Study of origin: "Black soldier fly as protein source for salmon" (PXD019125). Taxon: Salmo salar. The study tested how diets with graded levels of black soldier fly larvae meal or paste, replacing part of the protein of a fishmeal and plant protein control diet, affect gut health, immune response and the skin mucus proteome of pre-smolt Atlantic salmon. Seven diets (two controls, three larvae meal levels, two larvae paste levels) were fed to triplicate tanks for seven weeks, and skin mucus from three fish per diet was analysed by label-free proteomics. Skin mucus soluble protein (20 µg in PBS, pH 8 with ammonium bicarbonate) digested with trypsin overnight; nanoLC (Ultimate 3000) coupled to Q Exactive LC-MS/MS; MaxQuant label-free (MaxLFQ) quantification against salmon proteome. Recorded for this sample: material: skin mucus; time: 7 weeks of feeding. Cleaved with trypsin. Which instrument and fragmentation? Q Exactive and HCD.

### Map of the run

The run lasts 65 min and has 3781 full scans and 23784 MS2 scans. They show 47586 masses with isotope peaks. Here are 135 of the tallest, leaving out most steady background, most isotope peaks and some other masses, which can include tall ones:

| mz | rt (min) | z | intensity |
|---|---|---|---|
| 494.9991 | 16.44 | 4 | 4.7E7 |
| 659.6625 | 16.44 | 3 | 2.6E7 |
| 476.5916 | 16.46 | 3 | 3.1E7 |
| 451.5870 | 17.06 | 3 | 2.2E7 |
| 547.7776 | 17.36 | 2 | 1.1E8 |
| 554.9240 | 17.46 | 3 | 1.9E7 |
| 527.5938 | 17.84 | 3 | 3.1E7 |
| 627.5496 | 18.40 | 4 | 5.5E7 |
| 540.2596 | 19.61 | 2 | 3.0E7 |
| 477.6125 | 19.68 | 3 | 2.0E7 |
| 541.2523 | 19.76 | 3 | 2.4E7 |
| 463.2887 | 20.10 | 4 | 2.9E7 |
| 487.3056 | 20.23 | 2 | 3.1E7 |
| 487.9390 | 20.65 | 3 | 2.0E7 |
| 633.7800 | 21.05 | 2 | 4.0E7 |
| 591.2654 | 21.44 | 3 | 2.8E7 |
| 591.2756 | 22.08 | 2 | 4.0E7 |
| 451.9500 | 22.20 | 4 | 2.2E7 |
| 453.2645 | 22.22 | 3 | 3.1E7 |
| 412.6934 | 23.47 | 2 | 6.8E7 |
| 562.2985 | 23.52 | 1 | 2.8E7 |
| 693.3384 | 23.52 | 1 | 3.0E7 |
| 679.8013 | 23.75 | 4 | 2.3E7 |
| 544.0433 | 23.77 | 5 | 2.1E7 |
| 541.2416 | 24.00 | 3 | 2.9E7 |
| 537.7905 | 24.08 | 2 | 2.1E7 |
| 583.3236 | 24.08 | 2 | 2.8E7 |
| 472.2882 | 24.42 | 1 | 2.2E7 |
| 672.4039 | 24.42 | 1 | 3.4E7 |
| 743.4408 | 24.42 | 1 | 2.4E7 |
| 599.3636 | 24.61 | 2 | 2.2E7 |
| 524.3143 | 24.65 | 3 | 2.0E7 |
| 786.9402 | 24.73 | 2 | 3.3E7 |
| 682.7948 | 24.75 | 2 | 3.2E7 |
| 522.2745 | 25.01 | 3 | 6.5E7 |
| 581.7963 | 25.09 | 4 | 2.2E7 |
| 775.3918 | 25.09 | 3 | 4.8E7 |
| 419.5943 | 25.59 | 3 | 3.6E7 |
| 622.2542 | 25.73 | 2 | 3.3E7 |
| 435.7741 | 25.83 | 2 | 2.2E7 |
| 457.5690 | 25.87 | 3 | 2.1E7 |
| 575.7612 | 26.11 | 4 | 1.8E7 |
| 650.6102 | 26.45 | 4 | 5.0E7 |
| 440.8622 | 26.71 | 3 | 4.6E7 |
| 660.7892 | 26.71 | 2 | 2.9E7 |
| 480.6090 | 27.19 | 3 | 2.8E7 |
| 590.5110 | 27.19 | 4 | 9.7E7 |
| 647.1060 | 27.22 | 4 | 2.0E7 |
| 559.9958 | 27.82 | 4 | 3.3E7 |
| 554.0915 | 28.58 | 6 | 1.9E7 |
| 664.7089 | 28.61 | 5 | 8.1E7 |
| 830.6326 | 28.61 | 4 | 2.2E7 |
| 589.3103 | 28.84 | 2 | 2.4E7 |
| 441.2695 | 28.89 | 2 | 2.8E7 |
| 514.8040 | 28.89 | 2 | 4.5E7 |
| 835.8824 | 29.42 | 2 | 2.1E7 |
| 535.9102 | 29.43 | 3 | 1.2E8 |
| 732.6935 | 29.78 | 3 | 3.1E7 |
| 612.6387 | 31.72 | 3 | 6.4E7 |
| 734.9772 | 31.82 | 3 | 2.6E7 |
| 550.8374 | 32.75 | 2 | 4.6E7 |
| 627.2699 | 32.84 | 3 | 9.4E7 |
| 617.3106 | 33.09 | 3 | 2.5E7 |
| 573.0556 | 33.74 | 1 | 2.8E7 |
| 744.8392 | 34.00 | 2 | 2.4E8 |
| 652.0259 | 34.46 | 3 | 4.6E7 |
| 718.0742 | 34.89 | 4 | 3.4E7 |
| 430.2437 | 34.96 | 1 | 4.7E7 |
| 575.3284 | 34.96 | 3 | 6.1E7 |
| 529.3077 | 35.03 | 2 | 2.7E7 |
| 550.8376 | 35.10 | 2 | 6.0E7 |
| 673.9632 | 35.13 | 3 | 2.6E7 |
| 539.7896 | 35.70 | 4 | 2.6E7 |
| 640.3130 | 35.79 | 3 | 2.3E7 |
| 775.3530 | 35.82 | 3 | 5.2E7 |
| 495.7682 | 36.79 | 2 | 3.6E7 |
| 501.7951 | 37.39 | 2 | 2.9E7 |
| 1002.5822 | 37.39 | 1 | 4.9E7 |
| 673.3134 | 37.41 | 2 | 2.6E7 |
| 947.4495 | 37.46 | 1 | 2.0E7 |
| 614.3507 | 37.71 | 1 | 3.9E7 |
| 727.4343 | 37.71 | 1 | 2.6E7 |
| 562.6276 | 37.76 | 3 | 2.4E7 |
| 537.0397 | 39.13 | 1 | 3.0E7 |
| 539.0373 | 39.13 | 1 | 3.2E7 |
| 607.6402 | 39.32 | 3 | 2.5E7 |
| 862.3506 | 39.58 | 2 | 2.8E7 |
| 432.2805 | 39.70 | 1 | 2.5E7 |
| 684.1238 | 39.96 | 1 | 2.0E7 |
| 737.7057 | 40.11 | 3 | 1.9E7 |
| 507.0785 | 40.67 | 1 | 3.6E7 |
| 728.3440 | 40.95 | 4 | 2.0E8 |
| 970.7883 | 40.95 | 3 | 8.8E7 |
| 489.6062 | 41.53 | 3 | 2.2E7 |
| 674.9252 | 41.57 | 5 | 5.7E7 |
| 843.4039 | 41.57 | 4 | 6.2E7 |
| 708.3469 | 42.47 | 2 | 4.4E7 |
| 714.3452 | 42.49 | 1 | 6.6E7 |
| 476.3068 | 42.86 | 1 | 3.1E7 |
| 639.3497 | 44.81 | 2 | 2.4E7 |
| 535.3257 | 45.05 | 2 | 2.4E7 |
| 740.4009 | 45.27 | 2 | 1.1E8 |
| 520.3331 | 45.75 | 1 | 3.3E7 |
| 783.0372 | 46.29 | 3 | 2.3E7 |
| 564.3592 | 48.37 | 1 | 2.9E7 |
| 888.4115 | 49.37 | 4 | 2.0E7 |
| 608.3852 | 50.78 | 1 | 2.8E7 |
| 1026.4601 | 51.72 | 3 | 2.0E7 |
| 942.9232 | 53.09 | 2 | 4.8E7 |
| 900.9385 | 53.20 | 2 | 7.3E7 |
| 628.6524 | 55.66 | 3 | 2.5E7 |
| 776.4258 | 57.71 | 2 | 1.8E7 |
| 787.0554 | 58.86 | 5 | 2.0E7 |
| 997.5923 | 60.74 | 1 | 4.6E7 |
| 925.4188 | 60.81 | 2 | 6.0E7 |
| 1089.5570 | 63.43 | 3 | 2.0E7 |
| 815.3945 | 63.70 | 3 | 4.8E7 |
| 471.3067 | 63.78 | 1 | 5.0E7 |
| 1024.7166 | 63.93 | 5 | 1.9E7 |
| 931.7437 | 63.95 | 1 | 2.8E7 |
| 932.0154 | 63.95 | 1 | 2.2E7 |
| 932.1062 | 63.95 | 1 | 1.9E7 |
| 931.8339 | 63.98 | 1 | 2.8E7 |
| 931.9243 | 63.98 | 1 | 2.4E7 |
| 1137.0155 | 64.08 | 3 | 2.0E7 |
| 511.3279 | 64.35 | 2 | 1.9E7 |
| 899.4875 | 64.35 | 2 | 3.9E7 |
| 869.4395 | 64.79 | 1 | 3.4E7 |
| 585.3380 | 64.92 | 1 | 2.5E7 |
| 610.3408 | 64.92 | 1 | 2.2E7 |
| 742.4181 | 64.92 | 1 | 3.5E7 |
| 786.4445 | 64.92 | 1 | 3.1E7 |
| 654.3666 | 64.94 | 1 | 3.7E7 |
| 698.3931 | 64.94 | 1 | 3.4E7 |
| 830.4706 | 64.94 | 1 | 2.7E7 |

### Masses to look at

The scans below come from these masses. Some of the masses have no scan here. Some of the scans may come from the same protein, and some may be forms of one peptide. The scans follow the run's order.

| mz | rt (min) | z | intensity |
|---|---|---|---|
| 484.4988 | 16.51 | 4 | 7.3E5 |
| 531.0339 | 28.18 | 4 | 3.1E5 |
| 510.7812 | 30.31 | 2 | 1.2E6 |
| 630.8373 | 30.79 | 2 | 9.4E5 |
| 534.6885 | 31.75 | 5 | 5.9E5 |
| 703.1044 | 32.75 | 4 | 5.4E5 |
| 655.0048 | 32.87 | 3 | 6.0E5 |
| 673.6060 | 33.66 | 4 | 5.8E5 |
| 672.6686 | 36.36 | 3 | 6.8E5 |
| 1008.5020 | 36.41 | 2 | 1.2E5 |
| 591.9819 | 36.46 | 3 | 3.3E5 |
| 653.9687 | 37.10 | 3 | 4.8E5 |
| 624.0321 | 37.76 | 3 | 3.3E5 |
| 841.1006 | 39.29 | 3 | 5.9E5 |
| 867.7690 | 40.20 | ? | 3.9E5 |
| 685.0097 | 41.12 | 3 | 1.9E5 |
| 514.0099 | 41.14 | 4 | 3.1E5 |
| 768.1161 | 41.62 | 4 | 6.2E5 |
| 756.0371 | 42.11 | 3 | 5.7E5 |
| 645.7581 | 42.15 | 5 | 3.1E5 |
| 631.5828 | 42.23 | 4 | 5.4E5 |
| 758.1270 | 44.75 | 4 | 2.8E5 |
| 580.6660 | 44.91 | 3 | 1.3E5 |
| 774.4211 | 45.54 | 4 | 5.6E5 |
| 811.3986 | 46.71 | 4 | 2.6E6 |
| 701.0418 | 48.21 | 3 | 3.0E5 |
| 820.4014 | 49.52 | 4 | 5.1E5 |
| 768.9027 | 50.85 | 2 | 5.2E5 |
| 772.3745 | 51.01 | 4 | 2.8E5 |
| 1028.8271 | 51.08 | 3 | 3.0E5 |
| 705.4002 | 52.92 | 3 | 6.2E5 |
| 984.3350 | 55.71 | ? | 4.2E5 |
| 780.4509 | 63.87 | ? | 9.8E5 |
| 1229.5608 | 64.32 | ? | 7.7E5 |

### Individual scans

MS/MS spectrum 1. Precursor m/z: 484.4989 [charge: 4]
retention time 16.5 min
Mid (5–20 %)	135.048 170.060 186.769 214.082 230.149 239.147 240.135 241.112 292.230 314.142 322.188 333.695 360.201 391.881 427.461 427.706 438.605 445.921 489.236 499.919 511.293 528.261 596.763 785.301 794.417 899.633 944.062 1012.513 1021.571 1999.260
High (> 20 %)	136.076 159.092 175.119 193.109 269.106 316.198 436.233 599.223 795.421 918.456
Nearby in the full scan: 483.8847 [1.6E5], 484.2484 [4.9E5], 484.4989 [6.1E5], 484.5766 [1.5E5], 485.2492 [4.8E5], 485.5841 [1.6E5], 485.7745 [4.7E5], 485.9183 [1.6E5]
Peptide candidates: unknown

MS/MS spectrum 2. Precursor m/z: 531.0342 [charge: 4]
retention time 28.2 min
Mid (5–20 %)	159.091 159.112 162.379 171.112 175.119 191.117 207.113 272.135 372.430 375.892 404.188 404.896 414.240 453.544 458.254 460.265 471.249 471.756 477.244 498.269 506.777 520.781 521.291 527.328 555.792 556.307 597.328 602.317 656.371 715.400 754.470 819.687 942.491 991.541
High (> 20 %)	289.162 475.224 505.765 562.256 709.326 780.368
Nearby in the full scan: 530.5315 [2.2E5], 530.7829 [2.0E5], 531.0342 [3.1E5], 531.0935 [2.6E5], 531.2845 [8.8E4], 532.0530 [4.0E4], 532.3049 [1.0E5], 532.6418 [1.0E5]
Peptide candidates:
#1 RFVGHTKDVLSVAFSADNR selected as M+2 [very strong, 99%]
Source protein: Small ribosomal subunit protein RACK1 (gnb2l1, B5DFX3)
Peak annotations: 171.112 -> int VA | 175.119 -> y(1) | 272.135 -> y(2)-NH3 | 289.162 -> y(2) | 404.188 -> y(3) | 460.265 -> b(4) | 471.249 -> b(8)++ | 475.224 -> y(4) | 520.781 -> b(9)++ | 562.256 -> y(5) | 597.328 -> b(5) | 709.326 -> y(6) | 780.368 -> y(7)

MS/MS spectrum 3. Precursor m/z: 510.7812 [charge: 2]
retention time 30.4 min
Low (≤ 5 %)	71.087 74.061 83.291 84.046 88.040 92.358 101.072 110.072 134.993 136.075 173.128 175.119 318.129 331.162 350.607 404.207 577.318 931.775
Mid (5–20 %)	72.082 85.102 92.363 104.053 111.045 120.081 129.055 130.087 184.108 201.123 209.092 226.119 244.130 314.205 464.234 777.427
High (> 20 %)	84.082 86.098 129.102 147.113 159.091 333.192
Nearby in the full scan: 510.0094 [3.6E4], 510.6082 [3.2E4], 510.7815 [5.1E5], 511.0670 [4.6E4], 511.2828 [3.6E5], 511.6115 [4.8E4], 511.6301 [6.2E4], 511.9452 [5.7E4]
Peptide candidates:
#1 DKSIIMWK [very strong, 99%]
Source protein: Small ribosomal subunit protein RACK1 (gnb2l1, B5DFX3)
Peak annotations: 84.082 -> imm. K-NH3 | 86.098 -> imm. L/I | 88.040 -> a(1) | 104.053 -> imm. M | 129.102 -> y(1)-H2O | 130.087 -> y(1)-NH3 | 147.113 -> y(1) | 159.091 -> imm. W | 226.119 -> b(2)-H2O | 244.130 -> b(2) | 314.205 -> int SII | 331.162 -> b(3) | 333.192 -> y(2) | 464.234 -> y(3) | 577.318 -> y(4) | 777.427 -> y(6)

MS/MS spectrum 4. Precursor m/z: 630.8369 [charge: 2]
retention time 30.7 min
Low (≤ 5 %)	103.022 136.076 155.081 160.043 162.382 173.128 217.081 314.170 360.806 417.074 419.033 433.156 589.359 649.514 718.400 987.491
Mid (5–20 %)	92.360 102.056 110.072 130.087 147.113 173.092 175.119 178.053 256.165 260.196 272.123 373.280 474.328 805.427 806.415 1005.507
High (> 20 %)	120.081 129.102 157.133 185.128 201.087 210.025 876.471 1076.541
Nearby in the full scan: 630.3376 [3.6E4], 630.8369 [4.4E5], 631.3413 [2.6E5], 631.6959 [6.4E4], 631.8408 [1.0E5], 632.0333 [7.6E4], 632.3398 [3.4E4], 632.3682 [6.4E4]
Peptide candidates:
#1 ALAEASEDTILK [strong, 95%]
Source protein: ATP synthase F(0) complex subunit e, mitochondrial (LOC106568152, A0ABM3CPC1)
Peak annotations: 102.056 -> imm. E | 129.102 -> y(1)-H2O | 130.087 -> y(1)-NH3 | 147.113 -> y(1) | 157.133 -> a(2) | 173.092 -> int AE-CO | 185.128 -> b(2) | 201.087 -> int AE | 217.081 -> int SE | 256.165 -> b(3) | 260.196 -> y(2) | 272.123 -> int AEA | 314.170 -> int LAE | 373.280 -> y(3) | 433.156 -> int SEDT | 474.328 -> y(4) | 589.359 -> y(5) | 718.400 -> y(6) | 805.427 -> y(7) | 876.471 -> y(8) | 987.491 -> y(9)-H2O | 1005.507 -> y(9) | 1076.541 -> y(10)

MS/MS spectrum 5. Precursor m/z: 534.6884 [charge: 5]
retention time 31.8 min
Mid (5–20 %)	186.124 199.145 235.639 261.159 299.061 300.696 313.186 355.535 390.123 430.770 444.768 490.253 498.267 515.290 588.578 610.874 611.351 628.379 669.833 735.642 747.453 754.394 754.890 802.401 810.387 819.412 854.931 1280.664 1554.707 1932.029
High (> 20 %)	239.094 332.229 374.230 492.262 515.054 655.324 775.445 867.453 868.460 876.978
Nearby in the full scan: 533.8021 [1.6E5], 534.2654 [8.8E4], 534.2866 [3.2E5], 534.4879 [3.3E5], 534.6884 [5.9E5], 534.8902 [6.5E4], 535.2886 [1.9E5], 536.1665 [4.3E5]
Peptide candidates: not identified

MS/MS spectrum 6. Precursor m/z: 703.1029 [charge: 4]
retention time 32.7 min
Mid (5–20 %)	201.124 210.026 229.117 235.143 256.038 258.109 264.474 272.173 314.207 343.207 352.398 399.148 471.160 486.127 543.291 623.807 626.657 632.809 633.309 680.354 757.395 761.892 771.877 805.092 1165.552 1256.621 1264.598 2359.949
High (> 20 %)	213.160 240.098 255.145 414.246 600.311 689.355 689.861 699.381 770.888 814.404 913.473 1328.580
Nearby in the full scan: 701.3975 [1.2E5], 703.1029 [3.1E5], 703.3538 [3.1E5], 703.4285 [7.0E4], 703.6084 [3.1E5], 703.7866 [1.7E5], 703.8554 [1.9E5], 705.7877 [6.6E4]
Peptide candidates:
#1 IVTAEKHPDADSLYVEQVDVGEAAPR [very strong, 99%]
Source protein: Aminoacyl tRNA synthase complex-interacting multifunctional protein 1 isoform X1 (aimp1a, A0ABM3F697)
Peak annotations: 201.124 -> int VT | 213.160 -> b(2) | 229.117 -> int VE | 240.098 -> int EQ-H2O | 255.145 -> y(2)-NH3 | 258.109 -> int EQ | 272.173 -> y(2) | 314.207 -> b(3) | 343.207 -> y(3) | 399.148 -> int PDAD | 414.246 -> y(4) | 543.291 -> y(5) | 600.311 -> y(6) | 623.807 -> b(12)-H2O++ | 632.809 -> b(12)++ | 633.309 -> b(12)++ isotope | 680.354 -> b(13)-H2O++ | 689.355 -> b(13)++ | 689.861 -> b(13)++ isotope | 699.381 -> y(7) | 761.892 -> b(14)-H2O++ | 770.888 -> b(14)++ | 814.404 -> y(8) | 913.473 -> y(9) | 1264.598 -> b(12)

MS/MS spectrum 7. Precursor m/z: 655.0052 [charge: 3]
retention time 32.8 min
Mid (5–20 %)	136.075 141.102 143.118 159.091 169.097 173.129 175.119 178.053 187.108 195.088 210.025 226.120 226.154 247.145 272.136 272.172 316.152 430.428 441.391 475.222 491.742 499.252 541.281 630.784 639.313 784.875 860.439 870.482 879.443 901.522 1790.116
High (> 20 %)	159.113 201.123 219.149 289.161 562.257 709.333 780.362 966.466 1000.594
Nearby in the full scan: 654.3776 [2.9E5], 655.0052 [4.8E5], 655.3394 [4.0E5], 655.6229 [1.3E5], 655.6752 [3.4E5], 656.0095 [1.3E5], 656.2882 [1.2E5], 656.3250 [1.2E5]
Peptide candidates:
#1 FVGHTKDVLSVAFSADNR [very strong, 99%]
Source protein: Small ribosomal subunit protein RACK1 (gnb2l1, B5DFX3)
Peak annotations: 159.113 -> int SV-CO | 169.097 -> int SV-H2O | 173.129 -> int LS-CO | 175.119 -> y(1) | 187.108 -> int SV | 195.088 -> int GH | 201.123 -> int LS | 219.149 -> a(2) | 247.145 -> b(2) | 272.136 -> y(2)-NH3 | 289.161 -> y(2) | 475.222 -> y(4) | 562.257 -> y(5) | 709.333 -> y(6) | 780.362 -> y(7) | 879.443 -> y(8) | 966.466 -> y(9)

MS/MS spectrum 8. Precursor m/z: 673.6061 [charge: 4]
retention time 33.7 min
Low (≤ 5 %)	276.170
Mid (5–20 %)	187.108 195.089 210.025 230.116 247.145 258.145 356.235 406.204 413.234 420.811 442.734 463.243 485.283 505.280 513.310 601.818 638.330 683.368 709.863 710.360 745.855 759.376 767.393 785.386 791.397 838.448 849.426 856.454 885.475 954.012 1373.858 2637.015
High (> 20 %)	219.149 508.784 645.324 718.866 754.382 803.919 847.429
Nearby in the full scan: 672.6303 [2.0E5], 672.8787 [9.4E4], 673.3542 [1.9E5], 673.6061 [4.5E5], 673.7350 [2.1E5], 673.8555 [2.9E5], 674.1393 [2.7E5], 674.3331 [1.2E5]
Peptide candidates:
#1 FVGHTKDVLSVAFSADNRQIVSGSR selected as M+1 [very strong, 99%]
Source protein: Small ribosomal subunit protein RACK1 (gnb2l1, B5DFX3)
Peak annotations: 187.108 -> int SV | 195.089 -> y(4)-NH3++ | 219.149 -> a(2) | 247.145 -> b(2) | 258.145 -> int SVA | 276.170 -> a(3) | 406.204 -> y(4) | 442.734 -> b(8)++ | 505.280 -> y(5) | 508.784 -> y(9)++ | 601.818 -> y(11)++ | 645.324 -> y(12)++ | 709.863 -> y(13)-H2O++ | 710.360 -> y(13)-NH3++ | 718.866 -> y(13)++ | 754.382 -> y(14)++ | 767.393 -> b(7)-H2O | 785.386 -> b(7) | 803.919 -> y(15)++ | 847.429 -> y(16)++ | 885.475 -> y(8)-NH3

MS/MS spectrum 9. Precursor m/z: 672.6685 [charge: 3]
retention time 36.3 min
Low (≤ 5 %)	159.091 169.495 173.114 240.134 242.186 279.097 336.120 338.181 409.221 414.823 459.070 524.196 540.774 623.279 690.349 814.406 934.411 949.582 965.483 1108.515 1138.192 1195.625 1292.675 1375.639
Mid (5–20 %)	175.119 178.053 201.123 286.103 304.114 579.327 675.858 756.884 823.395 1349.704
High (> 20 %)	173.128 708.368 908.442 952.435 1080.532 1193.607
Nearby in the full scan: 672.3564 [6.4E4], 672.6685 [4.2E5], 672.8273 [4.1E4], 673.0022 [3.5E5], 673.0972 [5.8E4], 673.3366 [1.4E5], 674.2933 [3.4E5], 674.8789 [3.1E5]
Peptide candidates:
#1 SISTDYGVLKEDEGIAYR [very strong, 99%]
Source protein: thioredoxin-dependent peroxiredoxin (TDX, B5XAN1)
Peak annotations: 173.128 -> a(2) | 175.119 -> y(1) | 201.123 -> b(2) | 242.186 -> int LK | 279.097 -> int DY | 286.103 -> int STD-H2O | 304.114 -> int STD | 336.120 -> int DYG | 338.181 -> y(2) | 409.221 -> y(3) | 540.774 -> y(9)++ | 579.327 -> y(5) | 690.349 -> y(6)-H2O | 708.368 -> y(6) | 756.884 -> y(13)++ | 814.406 -> y(14)++ | 823.395 -> b(8) | 908.442 -> y(16)++ | 934.411 -> y(8)-H2O | 952.435 -> y(8) | 1080.532 -> y(9) | 1193.607 -> b(11) | 1292.675 -> y(11) | 1349.704 -> y(12)

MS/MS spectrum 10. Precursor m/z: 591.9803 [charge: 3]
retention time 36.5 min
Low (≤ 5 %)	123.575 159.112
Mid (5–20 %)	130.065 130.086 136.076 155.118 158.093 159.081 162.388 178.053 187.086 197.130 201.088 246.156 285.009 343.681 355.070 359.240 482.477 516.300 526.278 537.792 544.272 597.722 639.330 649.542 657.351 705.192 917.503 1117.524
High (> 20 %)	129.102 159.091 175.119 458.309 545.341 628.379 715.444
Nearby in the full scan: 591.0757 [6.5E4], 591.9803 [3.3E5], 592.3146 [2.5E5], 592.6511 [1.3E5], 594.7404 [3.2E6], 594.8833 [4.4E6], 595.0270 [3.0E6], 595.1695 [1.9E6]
Peptide candidates:
#1 KSAAGELAEDSGLSVLAR [very strong, 99%]
Source protein: EF-hand domain-containing protein D2 (EFHD2, C0HBT4)
Peak annotations: 158.093 -> y(1)-NH3 | 175.119 -> y(1) | 201.088 -> int AE | 246.156 -> y(2) | 359.240 -> y(3) | 458.309 -> y(4) | 544.272 -> b(6) | 545.341 -> y(5) | 657.351 -> b(7) | 715.444 -> y(7) | 917.503 -> y(9)

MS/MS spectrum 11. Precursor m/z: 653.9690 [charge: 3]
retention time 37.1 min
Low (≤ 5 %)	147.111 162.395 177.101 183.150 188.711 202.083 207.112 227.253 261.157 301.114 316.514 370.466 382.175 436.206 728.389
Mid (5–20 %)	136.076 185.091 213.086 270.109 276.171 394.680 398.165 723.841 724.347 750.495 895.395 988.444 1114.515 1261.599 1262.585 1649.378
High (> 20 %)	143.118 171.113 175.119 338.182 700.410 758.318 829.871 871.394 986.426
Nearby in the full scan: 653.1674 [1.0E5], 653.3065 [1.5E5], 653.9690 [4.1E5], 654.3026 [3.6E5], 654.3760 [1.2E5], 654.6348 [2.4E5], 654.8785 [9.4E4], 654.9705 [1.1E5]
Peptide candidates:
#1 AVMPDGQFKDISMSDYR [very strong, 99%]
Source protein: thioredoxin-dependent peroxiredoxin (TDX, B5XAN1)
Peak annotations: 136.076 -> imm. Y | 143.118 -> a(2) | 171.113 -> b(2) | 175.119 -> y(1) | 185.091 -> int PD-CO | 213.086 -> int PD | 270.109 -> int PDG | 276.171 -> int FK | 301.114 -> int DGQ | 338.182 -> y(2) | 398.165 -> int PDGQ | 436.206 -> y(7)++ | 723.841 -> y(12)++ | 724.347 -> y(12)++ isotope | 758.318 -> y(6) | 829.871 -> y(14)++ | 871.394 -> y(7) | 895.395 -> y(15)++ | 986.426 -> y(8) | 1114.515 -> y(9) | 1261.599 -> y(10)

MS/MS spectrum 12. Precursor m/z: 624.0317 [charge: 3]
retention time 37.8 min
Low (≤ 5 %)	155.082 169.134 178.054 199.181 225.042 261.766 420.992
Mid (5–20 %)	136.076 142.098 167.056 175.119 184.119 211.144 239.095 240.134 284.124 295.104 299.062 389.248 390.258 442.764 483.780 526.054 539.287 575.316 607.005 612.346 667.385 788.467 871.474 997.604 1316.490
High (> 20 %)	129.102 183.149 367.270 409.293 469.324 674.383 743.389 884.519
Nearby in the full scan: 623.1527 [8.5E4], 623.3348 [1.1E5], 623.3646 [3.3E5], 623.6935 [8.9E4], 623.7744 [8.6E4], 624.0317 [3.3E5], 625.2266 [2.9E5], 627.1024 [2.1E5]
Peptide candidates:
#1 KQGGLGAMKIPLVADTLR selected as M+2 [strong, 90%]
Source protein: thioredoxin-dependent peroxiredoxin (TDX, B5XAN1)
Peak annotations: 175.119 -> y(1) | 240.134 -> b(2)-NH3 | 389.248 -> y(3) | 442.764 -> y(8)++ | 483.780 -> b(10)-H2O++ | 575.316 -> y(5) | 612.346 -> b(7) | 674.383 -> y(6) | 743.389 -> b(8) | 871.474 -> b(9) | 884.519 -> y(8) | 997.604 -> y(9)

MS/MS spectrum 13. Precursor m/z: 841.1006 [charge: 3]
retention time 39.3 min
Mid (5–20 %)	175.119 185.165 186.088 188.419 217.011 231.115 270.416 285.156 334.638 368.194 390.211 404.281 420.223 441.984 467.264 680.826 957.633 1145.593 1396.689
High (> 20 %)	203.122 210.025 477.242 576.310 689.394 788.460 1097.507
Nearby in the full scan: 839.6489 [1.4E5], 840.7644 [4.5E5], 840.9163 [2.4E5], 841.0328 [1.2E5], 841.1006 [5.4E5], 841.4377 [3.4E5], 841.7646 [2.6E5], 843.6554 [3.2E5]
Peptide candidates:
#1 VMEDSDLKKTDIDEIVLVGGSTR selected as M+1 [strong, 90%]
Source protein: Endoplasmic reticulum chaperone BIP (GRP78, B5X397)
Peak annotations: 175.119 -> y(1) | 203.122 -> a(2) | 231.115 -> b(2) | 420.223 -> y(4) | 477.242 -> y(5) | 576.310 -> y(6) | 689.394 -> y(7) | 788.460 -> y(8) | 1145.593 -> y(21)++

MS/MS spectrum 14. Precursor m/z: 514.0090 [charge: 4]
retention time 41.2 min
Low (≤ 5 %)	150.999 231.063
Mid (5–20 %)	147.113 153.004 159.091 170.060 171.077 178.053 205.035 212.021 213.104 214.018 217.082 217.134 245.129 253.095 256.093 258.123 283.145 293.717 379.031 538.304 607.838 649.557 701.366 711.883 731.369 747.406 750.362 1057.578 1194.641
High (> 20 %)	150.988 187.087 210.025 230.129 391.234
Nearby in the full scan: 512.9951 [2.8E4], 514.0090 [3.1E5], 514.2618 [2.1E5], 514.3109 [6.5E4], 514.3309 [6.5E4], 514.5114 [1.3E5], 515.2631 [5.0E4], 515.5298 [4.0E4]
Peptide candidates:
#1 AWTDSAVQHDIKYFPFK [strong, 90%]
Source protein: Endoplasmic reticulum chaperone BIP (GRP78, B5X397)
Peak annotations: 147.113 -> y(1) | 159.091 -> imm. W | 230.129 -> a(2) | 258.123 -> b(2) | 391.234 -> y(3) | 538.304 -> y(4) | 701.366 -> y(5) | 1057.578 -> y(8) | 1194.641 -> y(9)

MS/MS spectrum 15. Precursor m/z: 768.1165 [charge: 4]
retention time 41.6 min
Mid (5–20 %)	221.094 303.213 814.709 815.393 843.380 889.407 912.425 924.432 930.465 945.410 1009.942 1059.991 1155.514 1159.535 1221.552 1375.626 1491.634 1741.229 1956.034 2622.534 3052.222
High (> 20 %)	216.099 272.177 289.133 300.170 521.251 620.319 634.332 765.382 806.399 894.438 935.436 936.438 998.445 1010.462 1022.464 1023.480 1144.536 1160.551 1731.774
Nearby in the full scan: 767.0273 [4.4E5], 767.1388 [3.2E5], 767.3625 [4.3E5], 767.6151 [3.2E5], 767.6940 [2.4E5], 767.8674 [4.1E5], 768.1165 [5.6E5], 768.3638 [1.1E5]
Peptide candidates:
#1 LWNTLGVC[Carbamidomethyl]KYTIQDESHSEWVSC[Carbamidomethyl]VR selected as M+2 [strong, 90%]
Source protein: Small ribosomal subunit protein RACK1 (gnb2l1, B5DFX3)
Peak annotations: 216.099 -> int NT | 272.177 -> a(2) | 289.133 -> int C[Carbamidomethyl]K | 300.170 -> b(2) | 521.251 -> y(4) | 620.319 -> y(5) | 806.399 -> y(6) | 935.436 -> y(7) | 936.438 -> y(7) isotope | 998.445 -> y(16)++ | 1022.464 -> y(8) | 1023.480 -> b(17)++ | 1159.535 -> y(9) | 1375.626 -> y(11) | 1731.774 -> y(14)

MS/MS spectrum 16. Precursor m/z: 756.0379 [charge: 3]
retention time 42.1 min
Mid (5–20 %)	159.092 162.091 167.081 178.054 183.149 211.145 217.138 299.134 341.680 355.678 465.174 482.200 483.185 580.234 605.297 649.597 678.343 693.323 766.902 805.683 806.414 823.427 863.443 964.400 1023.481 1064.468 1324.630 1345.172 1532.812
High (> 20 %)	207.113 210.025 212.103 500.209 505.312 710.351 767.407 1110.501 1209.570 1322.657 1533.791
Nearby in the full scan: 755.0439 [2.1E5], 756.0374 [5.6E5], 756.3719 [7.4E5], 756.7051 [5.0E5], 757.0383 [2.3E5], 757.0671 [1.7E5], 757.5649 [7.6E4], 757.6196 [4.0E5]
Peptide candidates:
#1 FSPNSSNPIIVSC[Carbamidomethyl]GWDKMVK [strong, 90%]
Source protein: Small ribosomal subunit protein RACK1 (gnb2l1, B5DFX3)
Peak annotations: 159.092 -> imm. W | 183.149 -> int PI-CO | 207.113 -> a(2) | 211.145 -> int PI | 212.103 -> int PN | 299.134 -> int SPN | 500.209 -> int PNSSN | 505.312 -> y(4) | 605.297 -> y(10)++ | 766.902 -> y(13)++ | 806.414 -> y(6) | 863.443 -> y(7) | 1023.481 -> y(8) | 1110.501 -> y(9) | 1209.570 -> y(10) | 1322.657 -> y(11) | 1532.812 -> y(13)

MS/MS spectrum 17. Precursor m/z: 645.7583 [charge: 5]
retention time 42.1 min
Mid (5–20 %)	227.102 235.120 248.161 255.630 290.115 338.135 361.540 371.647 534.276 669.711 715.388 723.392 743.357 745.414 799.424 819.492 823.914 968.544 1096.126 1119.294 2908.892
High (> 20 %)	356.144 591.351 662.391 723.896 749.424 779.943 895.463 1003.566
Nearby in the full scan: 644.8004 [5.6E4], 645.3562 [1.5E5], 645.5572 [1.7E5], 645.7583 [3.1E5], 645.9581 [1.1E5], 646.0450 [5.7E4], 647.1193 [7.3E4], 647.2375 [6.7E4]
Peptide candidates:
#1 KSKPHIQVDIGGGQLKTFAPEEISAMVLTK selected as M+2 [strong, 90%]
Source protein: Endoplasmic reticulum chaperone BIP (GRP78, B5X397)
Peak annotations: 227.102 -> int PE | 235.120 -> int PH | 248.161 -> y(2) | 290.115 -> int SAM | 338.135 -> int PEE-H2O | 356.144 -> int PEE | 591.351 -> y(5) | 662.391 -> y(6) | 723.392 -> b(14)++ | 723.896 -> b(14)++ isotope | 749.424 -> y(7) | 779.943 -> b(15)++ | 819.492 -> b(7) | 1003.566 -> b(19)++

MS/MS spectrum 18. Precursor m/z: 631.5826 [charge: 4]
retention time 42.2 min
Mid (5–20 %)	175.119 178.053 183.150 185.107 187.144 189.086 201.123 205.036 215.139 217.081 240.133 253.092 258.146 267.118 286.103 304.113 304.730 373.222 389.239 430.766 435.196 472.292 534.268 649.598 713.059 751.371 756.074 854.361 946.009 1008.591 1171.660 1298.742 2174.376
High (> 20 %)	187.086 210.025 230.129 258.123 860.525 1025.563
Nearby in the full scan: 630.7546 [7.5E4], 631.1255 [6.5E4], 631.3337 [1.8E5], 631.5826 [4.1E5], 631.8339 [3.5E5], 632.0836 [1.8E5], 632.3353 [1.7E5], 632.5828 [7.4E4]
Peptide candidates:
#1 AWTDSAVQHDIKYFPFKVIEK selected as M+1 [strong, 90%]
Source protein: Endoplasmic reticulum chaperone BIP (GRP78, B5X397)
Peak annotations: 230.129 -> a(2) | 258.123 -> b(2) | 258.146 -> y(2)-H2O | 286.103 -> int TDS-H2O | 304.113 -> int TDS | 373.222 -> int PFK | 389.239 -> y(3) | 430.766 -> y(7)++ | 472.292 -> int PFKV | 860.525 -> y(7) | 1298.742 -> y(10)

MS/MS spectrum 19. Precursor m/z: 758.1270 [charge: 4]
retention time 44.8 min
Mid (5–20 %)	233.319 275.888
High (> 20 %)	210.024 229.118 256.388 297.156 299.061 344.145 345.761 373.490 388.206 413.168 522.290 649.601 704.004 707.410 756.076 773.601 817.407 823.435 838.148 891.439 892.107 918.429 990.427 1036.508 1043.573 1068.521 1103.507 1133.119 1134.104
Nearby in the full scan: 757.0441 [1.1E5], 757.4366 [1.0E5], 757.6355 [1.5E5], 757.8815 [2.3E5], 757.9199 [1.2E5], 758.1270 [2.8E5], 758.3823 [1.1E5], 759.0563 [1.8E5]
Peptide candidates: not identified

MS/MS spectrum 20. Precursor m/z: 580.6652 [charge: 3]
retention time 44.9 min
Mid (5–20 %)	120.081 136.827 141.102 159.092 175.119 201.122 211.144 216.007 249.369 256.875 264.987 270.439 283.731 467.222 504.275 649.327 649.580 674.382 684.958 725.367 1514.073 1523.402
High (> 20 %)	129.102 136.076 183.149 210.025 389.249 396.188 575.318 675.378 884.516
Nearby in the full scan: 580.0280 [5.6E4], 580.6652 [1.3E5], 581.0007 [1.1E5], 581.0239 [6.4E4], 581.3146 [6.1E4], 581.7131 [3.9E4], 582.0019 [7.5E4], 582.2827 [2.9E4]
Peptide candidates:
#1 QGGLGAMKIPLVADTLR [strong, 90%]
Source protein: thioredoxin-dependent peroxiredoxin (TDX, B5XAN1)
Peak annotations: 175.119 -> y(1) | 183.149 -> int IP-CO | 211.144 -> int IP | 389.249 -> y(3) | 396.188 -> b(5)-NH3 | 467.222 -> b(6)-NH3 | 504.275 -> y(4) | 575.318 -> y(5) | 674.382 -> y(6) | 725.367 -> b(8)-H2O | 884.516 -> y(8)

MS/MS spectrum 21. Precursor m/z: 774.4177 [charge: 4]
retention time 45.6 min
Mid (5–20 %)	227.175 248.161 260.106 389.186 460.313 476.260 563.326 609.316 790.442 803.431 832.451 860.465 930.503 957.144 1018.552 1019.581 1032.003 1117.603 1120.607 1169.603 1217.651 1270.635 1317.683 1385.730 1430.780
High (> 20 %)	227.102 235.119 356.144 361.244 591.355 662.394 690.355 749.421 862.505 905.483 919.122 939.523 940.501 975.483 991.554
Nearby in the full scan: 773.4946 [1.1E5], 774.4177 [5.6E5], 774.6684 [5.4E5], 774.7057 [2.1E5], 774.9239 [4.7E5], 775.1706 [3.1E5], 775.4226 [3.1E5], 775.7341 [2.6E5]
Peptide candidates:
#1 SKPHIQVDIGGGQLKTFAPEEISAMVLTK [very strong, 99%]
Source protein: Endoplasmic reticulum chaperone BIP (GRP78, B5X397)
Peak annotations: 227.102 -> int PE | 235.119 -> int PH | 248.161 -> y(2) | 356.144 -> int PEE | 361.244 -> y(3) | 389.186 -> int SAMV | 460.313 -> y(4) | 476.260 -> int PHIQ | 563.326 -> b(5) | 591.355 -> y(5) | 609.316 -> y(11)++ | 662.394 -> y(6) | 690.355 -> int PHIQVD | 749.421 -> y(7) | 790.442 -> b(7) | 862.505 -> y(8) | 905.483 -> b(8) | 930.503 -> b(18)-H2O++ | 939.523 -> b(18)++ | 991.554 -> y(9) | 1018.552 -> b(9) | 1120.607 -> y(10) | 1217.651 -> y(11) | 1317.683 -> b(13) | 1430.780 -> b(14)

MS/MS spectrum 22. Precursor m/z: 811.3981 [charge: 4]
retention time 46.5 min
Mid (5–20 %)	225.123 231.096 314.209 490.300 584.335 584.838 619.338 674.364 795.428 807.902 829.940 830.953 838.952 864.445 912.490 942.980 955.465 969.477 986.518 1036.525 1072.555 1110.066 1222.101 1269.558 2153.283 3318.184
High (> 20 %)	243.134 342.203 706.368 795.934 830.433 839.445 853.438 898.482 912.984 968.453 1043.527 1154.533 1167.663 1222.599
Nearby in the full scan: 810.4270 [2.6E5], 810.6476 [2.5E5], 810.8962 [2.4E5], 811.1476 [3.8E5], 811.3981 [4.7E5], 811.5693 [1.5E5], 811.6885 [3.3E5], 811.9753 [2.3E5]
Peptide candidates:
#1 RGLSAQHQARIEIESFFDGEDFSETLTR selected as M+3 [strong, 90%]
Source protein: Endoplasmic reticulum chaperone BIP (GRP78, B5X397)
Peak annotations: 490.300 -> y(4) | 619.338 -> y(5) | 674.364 -> b(12)++ | 706.368 -> y(6) | 795.428 -> b(14)++ | 795.934 -> b(14)++ isotope | 829.940 -> b(15)-H2O++ | 830.433 -> b(15)-NH3++ | 838.952 -> b(15)++ | 853.438 -> y(7) | 912.490 -> b(16)++ | 912.984 -> b(16)++ isotope | 968.453 -> y(8) | 1043.527 -> b(18)++ | 1154.533 -> y(10) | 1269.558 -> y(11)

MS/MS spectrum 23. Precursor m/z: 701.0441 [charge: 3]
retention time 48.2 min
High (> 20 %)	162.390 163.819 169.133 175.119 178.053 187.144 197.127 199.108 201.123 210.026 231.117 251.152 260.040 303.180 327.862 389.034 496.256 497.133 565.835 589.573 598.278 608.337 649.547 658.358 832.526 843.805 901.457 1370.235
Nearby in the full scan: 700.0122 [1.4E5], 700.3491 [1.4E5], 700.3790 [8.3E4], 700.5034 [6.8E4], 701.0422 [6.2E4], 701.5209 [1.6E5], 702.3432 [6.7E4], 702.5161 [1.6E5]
Peptide candidates: no peptide assigned

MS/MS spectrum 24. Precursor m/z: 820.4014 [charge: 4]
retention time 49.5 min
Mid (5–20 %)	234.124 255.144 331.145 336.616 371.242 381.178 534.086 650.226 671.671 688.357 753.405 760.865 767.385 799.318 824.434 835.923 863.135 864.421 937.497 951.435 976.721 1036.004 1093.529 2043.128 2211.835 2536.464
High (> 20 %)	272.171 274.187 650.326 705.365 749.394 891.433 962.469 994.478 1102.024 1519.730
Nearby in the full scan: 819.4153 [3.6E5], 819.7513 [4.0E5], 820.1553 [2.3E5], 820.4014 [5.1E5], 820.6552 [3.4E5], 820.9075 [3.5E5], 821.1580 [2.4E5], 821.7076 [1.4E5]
Peptide candidates:
#1 MAQKDFVMLNLIHETTDTNLAADGNYVPR selected as M+1 [moderate, 75%]
#2 MAQKDFVMLNLIHETTDTN[Deamidated]LAADGNYVPR [very weak, 10%]
The 1 Da shift has two readings: isotope or deamidation.
Source protein: Anterior gradient protein 3 homolog (AGR3, B5XF60)
Peak annotations, taking the likeliest candidate: 255.144 -> y(2)-NH3 | 272.171 -> y(2) | 331.145 -> b(3) | 371.242 -> y(3) | 705.365 -> y(6) | 835.923 -> b(14)++ | 891.433 -> y(8) | 951.435 -> b(8) | 962.469 -> y(9) | 994.478 -> b(17)++ | 1036.004 -> b(18)-H2O++ | 1093.529 -> b(19)-NH3++ | 1102.024 -> b(19)++

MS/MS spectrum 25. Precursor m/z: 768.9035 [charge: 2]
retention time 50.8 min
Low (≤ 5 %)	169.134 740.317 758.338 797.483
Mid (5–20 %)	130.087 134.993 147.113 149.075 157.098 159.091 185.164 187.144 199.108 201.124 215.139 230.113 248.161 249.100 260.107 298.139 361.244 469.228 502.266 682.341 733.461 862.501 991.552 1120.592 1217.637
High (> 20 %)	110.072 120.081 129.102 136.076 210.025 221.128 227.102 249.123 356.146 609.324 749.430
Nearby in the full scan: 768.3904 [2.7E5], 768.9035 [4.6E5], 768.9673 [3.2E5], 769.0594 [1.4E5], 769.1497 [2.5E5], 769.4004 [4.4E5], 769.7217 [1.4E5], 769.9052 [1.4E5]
Relative to scan 21, this peptide measures about 1557.85 Da lighter. Recurring here: that scan's y(2), y(3), y(7), y(8), y(9), y(10), y(11) and y(11)++.
Peptide candidates:
#1 TFAPEEISAMVLTK [very strong, 99%]
Source protein: Endoplasmic reticulum chaperone BIP (GRP78, B5X397)
Peak annotations: 120.081 -> imm. F | 129.102 -> y(1)-H2O | 130.087 -> y(1)-NH3 | 147.113 -> y(1) | 187.144 -> int LT-CO | 199.108 -> int PE-CO | 201.124 -> int IS | 215.139 -> int LT | 221.128 -> a(2) | 227.102 -> int PE | 248.161 -> y(2) | 249.123 -> b(2) | 298.139 -> int APE | 356.146 -> int PEE | 361.244 -> y(3) | 469.228 -> int PEEI | 609.324 -> y(11)++ | 749.430 -> y(7) | 862.501 -> y(8) | 991.552 -> y(9) | 1120.592 -> y(10) | 1217.637 -> y(11)

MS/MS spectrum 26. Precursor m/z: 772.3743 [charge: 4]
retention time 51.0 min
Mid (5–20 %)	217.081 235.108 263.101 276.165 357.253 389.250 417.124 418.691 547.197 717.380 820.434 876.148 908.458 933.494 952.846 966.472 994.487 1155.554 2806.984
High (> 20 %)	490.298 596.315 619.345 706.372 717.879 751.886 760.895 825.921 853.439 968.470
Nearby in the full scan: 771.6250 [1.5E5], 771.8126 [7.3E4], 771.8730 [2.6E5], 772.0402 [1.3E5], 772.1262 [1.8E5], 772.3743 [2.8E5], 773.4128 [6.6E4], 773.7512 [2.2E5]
Peptide candidates:
#1 GLSAQHQARIEIESFFDGEDFSETLTR selected as M+3 [strong, 90%]
Source protein: Endoplasmic reticulum chaperone BIP (GRP78, B5X397)
Peak annotations: 217.081 -> int ES | 235.108 -> int SF | 263.101 -> int FD | 276.165 -> y(2) | 389.250 -> y(3) | 417.124 -> int DGED | 490.298 -> y(4) | 596.315 -> b(11)++ | 619.345 -> y(5) | 706.372 -> y(6) | 717.380 -> b(13)++ | 717.879 -> b(13)++ isotope | 751.886 -> b(14)-H2O++ | 760.895 -> b(14)++ | 825.921 -> b(15)-NH3++ | 853.439 -> y(7) | 968.470 -> y(8)

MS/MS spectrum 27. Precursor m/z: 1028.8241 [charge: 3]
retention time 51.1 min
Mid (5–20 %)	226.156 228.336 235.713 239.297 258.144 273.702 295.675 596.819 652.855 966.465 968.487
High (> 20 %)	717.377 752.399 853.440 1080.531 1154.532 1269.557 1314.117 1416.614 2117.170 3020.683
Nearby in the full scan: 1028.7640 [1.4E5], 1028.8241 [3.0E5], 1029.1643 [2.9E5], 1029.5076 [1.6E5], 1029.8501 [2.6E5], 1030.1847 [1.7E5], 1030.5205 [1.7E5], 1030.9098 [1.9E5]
Peptide candidates:
#1 GLSAQHQARIEIESFFDGEDFSETLTR selected as M+1 [strong, 90%]
Source protein: Endoplasmic reticulum chaperone BIP (GRP78, B5X397)
Peak annotations: 258.144 -> b(3) | 652.855 -> b(12)++ | 717.377 -> b(13)++ | 853.440 -> y(7) | 1154.532 -> y(10) | 1269.557 -> y(11) | 1314.117 -> y(22)++ | 1416.614 -> y(12)

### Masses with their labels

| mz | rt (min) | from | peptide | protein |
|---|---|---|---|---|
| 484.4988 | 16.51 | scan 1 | unknown | - |
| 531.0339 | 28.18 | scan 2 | RFVGHTKDVLSVAFSADNR selected as M+2 | gnb2l1 |
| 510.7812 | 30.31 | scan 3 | DKSIIMWK | gnb2l1 |
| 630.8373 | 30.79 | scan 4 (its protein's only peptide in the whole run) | ALAEASEDTILK | ATP synthase F(0) complex subunit e, mitochondrial (A0ABM3CPC1) (rests on one peptide) |
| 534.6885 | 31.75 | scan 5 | unknown | - |
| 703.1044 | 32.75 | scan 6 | IVTAEKHPDADSLYVEQVDVGEAAPR | aimp1a |
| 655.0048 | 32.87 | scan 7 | FVGHTKDVLSVAFSADNR | gnb2l1 |
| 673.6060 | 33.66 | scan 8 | FVGHTKDVLSVAFSADNRQIVSGSR selected as M+1 | gnb2l1 |
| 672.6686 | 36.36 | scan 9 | SISTDYGVLKEDEGIAYR | TDX |
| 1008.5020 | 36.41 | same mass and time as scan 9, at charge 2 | SISTDYGVLKEDEGIAYR | TDX |
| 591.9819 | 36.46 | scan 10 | KSAAGELAEDSGLSVLAR | EFHD2 |
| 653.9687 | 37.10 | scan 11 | AVMPDGQFKDISMSDYR | TDX |
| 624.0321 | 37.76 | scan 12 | KQGGLGAMKIPLVADTLR selected as M+2 | TDX |
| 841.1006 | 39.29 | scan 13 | VMEDSDLKKTDIDEIVLVGGSTR selected as M+1 | GRP78 |
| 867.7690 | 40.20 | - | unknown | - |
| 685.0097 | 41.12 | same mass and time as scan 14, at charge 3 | AWTDSAVQHDIKYFPFK | GRP78 |
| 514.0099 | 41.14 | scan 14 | AWTDSAVQHDIKYFPFK | GRP78 |
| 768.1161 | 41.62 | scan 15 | LWNTLGVC[Carbamidomethyl]KYTIQDESHSEWVSC[Carbamidomethyl]VR selected as M+2 | gnb2l1 |
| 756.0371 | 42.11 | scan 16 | FSPNSSNPIIVSC[Carbamidomethyl]GWDKMVK | gnb2l1 |
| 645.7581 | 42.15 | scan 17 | KSKPHIQVDIGGGQLKTFAPEEISAMVLTK selected as M+2 | GRP78 |
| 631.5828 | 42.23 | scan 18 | AWTDSAVQHDIKYFPFKVIEK selected as M+1 | GRP78 |
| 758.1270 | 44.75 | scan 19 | unknown | - |
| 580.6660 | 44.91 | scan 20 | QGGLGAMKIPLVADTLR | TDX |
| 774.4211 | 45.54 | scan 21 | SKPHIQVDIGGGQLKTFAPEEISAMVLTK | GRP78 |
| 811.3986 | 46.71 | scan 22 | RGLSAQHQARIEIESFFDGEDFSETLTR selected as M+3 | GRP78 |
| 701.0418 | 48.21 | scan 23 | unknown | - |
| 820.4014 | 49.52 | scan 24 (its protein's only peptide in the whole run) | MAQKDFVMLNLIHETTDTNLAADGNYVPR selected as M+1 (uncertain) | AGR3 (rests on one peptide) |
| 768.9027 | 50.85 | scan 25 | TFAPEEISAMVLTK | GRP78 |
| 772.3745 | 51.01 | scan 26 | GLSAQHQARIEIESFFDGEDFSETLTR selected as M+3 | GRP78 |
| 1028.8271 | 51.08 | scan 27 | GLSAQHQARIEIESFFDGEDFSETLTR selected as M+1 | GRP78 |
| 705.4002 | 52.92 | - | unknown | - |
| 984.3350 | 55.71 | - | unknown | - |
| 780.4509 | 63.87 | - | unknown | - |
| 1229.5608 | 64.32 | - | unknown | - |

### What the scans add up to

- Scans 2, 3, 7, 8, 15 and 16: 6 peptides of Small ribosomal subunit protein RACK1 (gnb2l1, B5DFX3). These scans cover residues 37-44, 100-125 and 131-175 of its 317 residues.
- Scans 9, 11, 12 and 20: 4 peptides of thioredoxin-dependent peroxiredoxin (TDX, B5XAN1). These scans cover residues 19-35 and 93-128 of its 203 residues.
- Scans 13, 14, 17, 18, 21, 22, 25, 26 and 27: 8 peptides of Endoplasmic reticulum chaperone BIP (GRP78, B5X397). These scans cover residues 100-150, 295-322 and 343-365 of its 657 residues.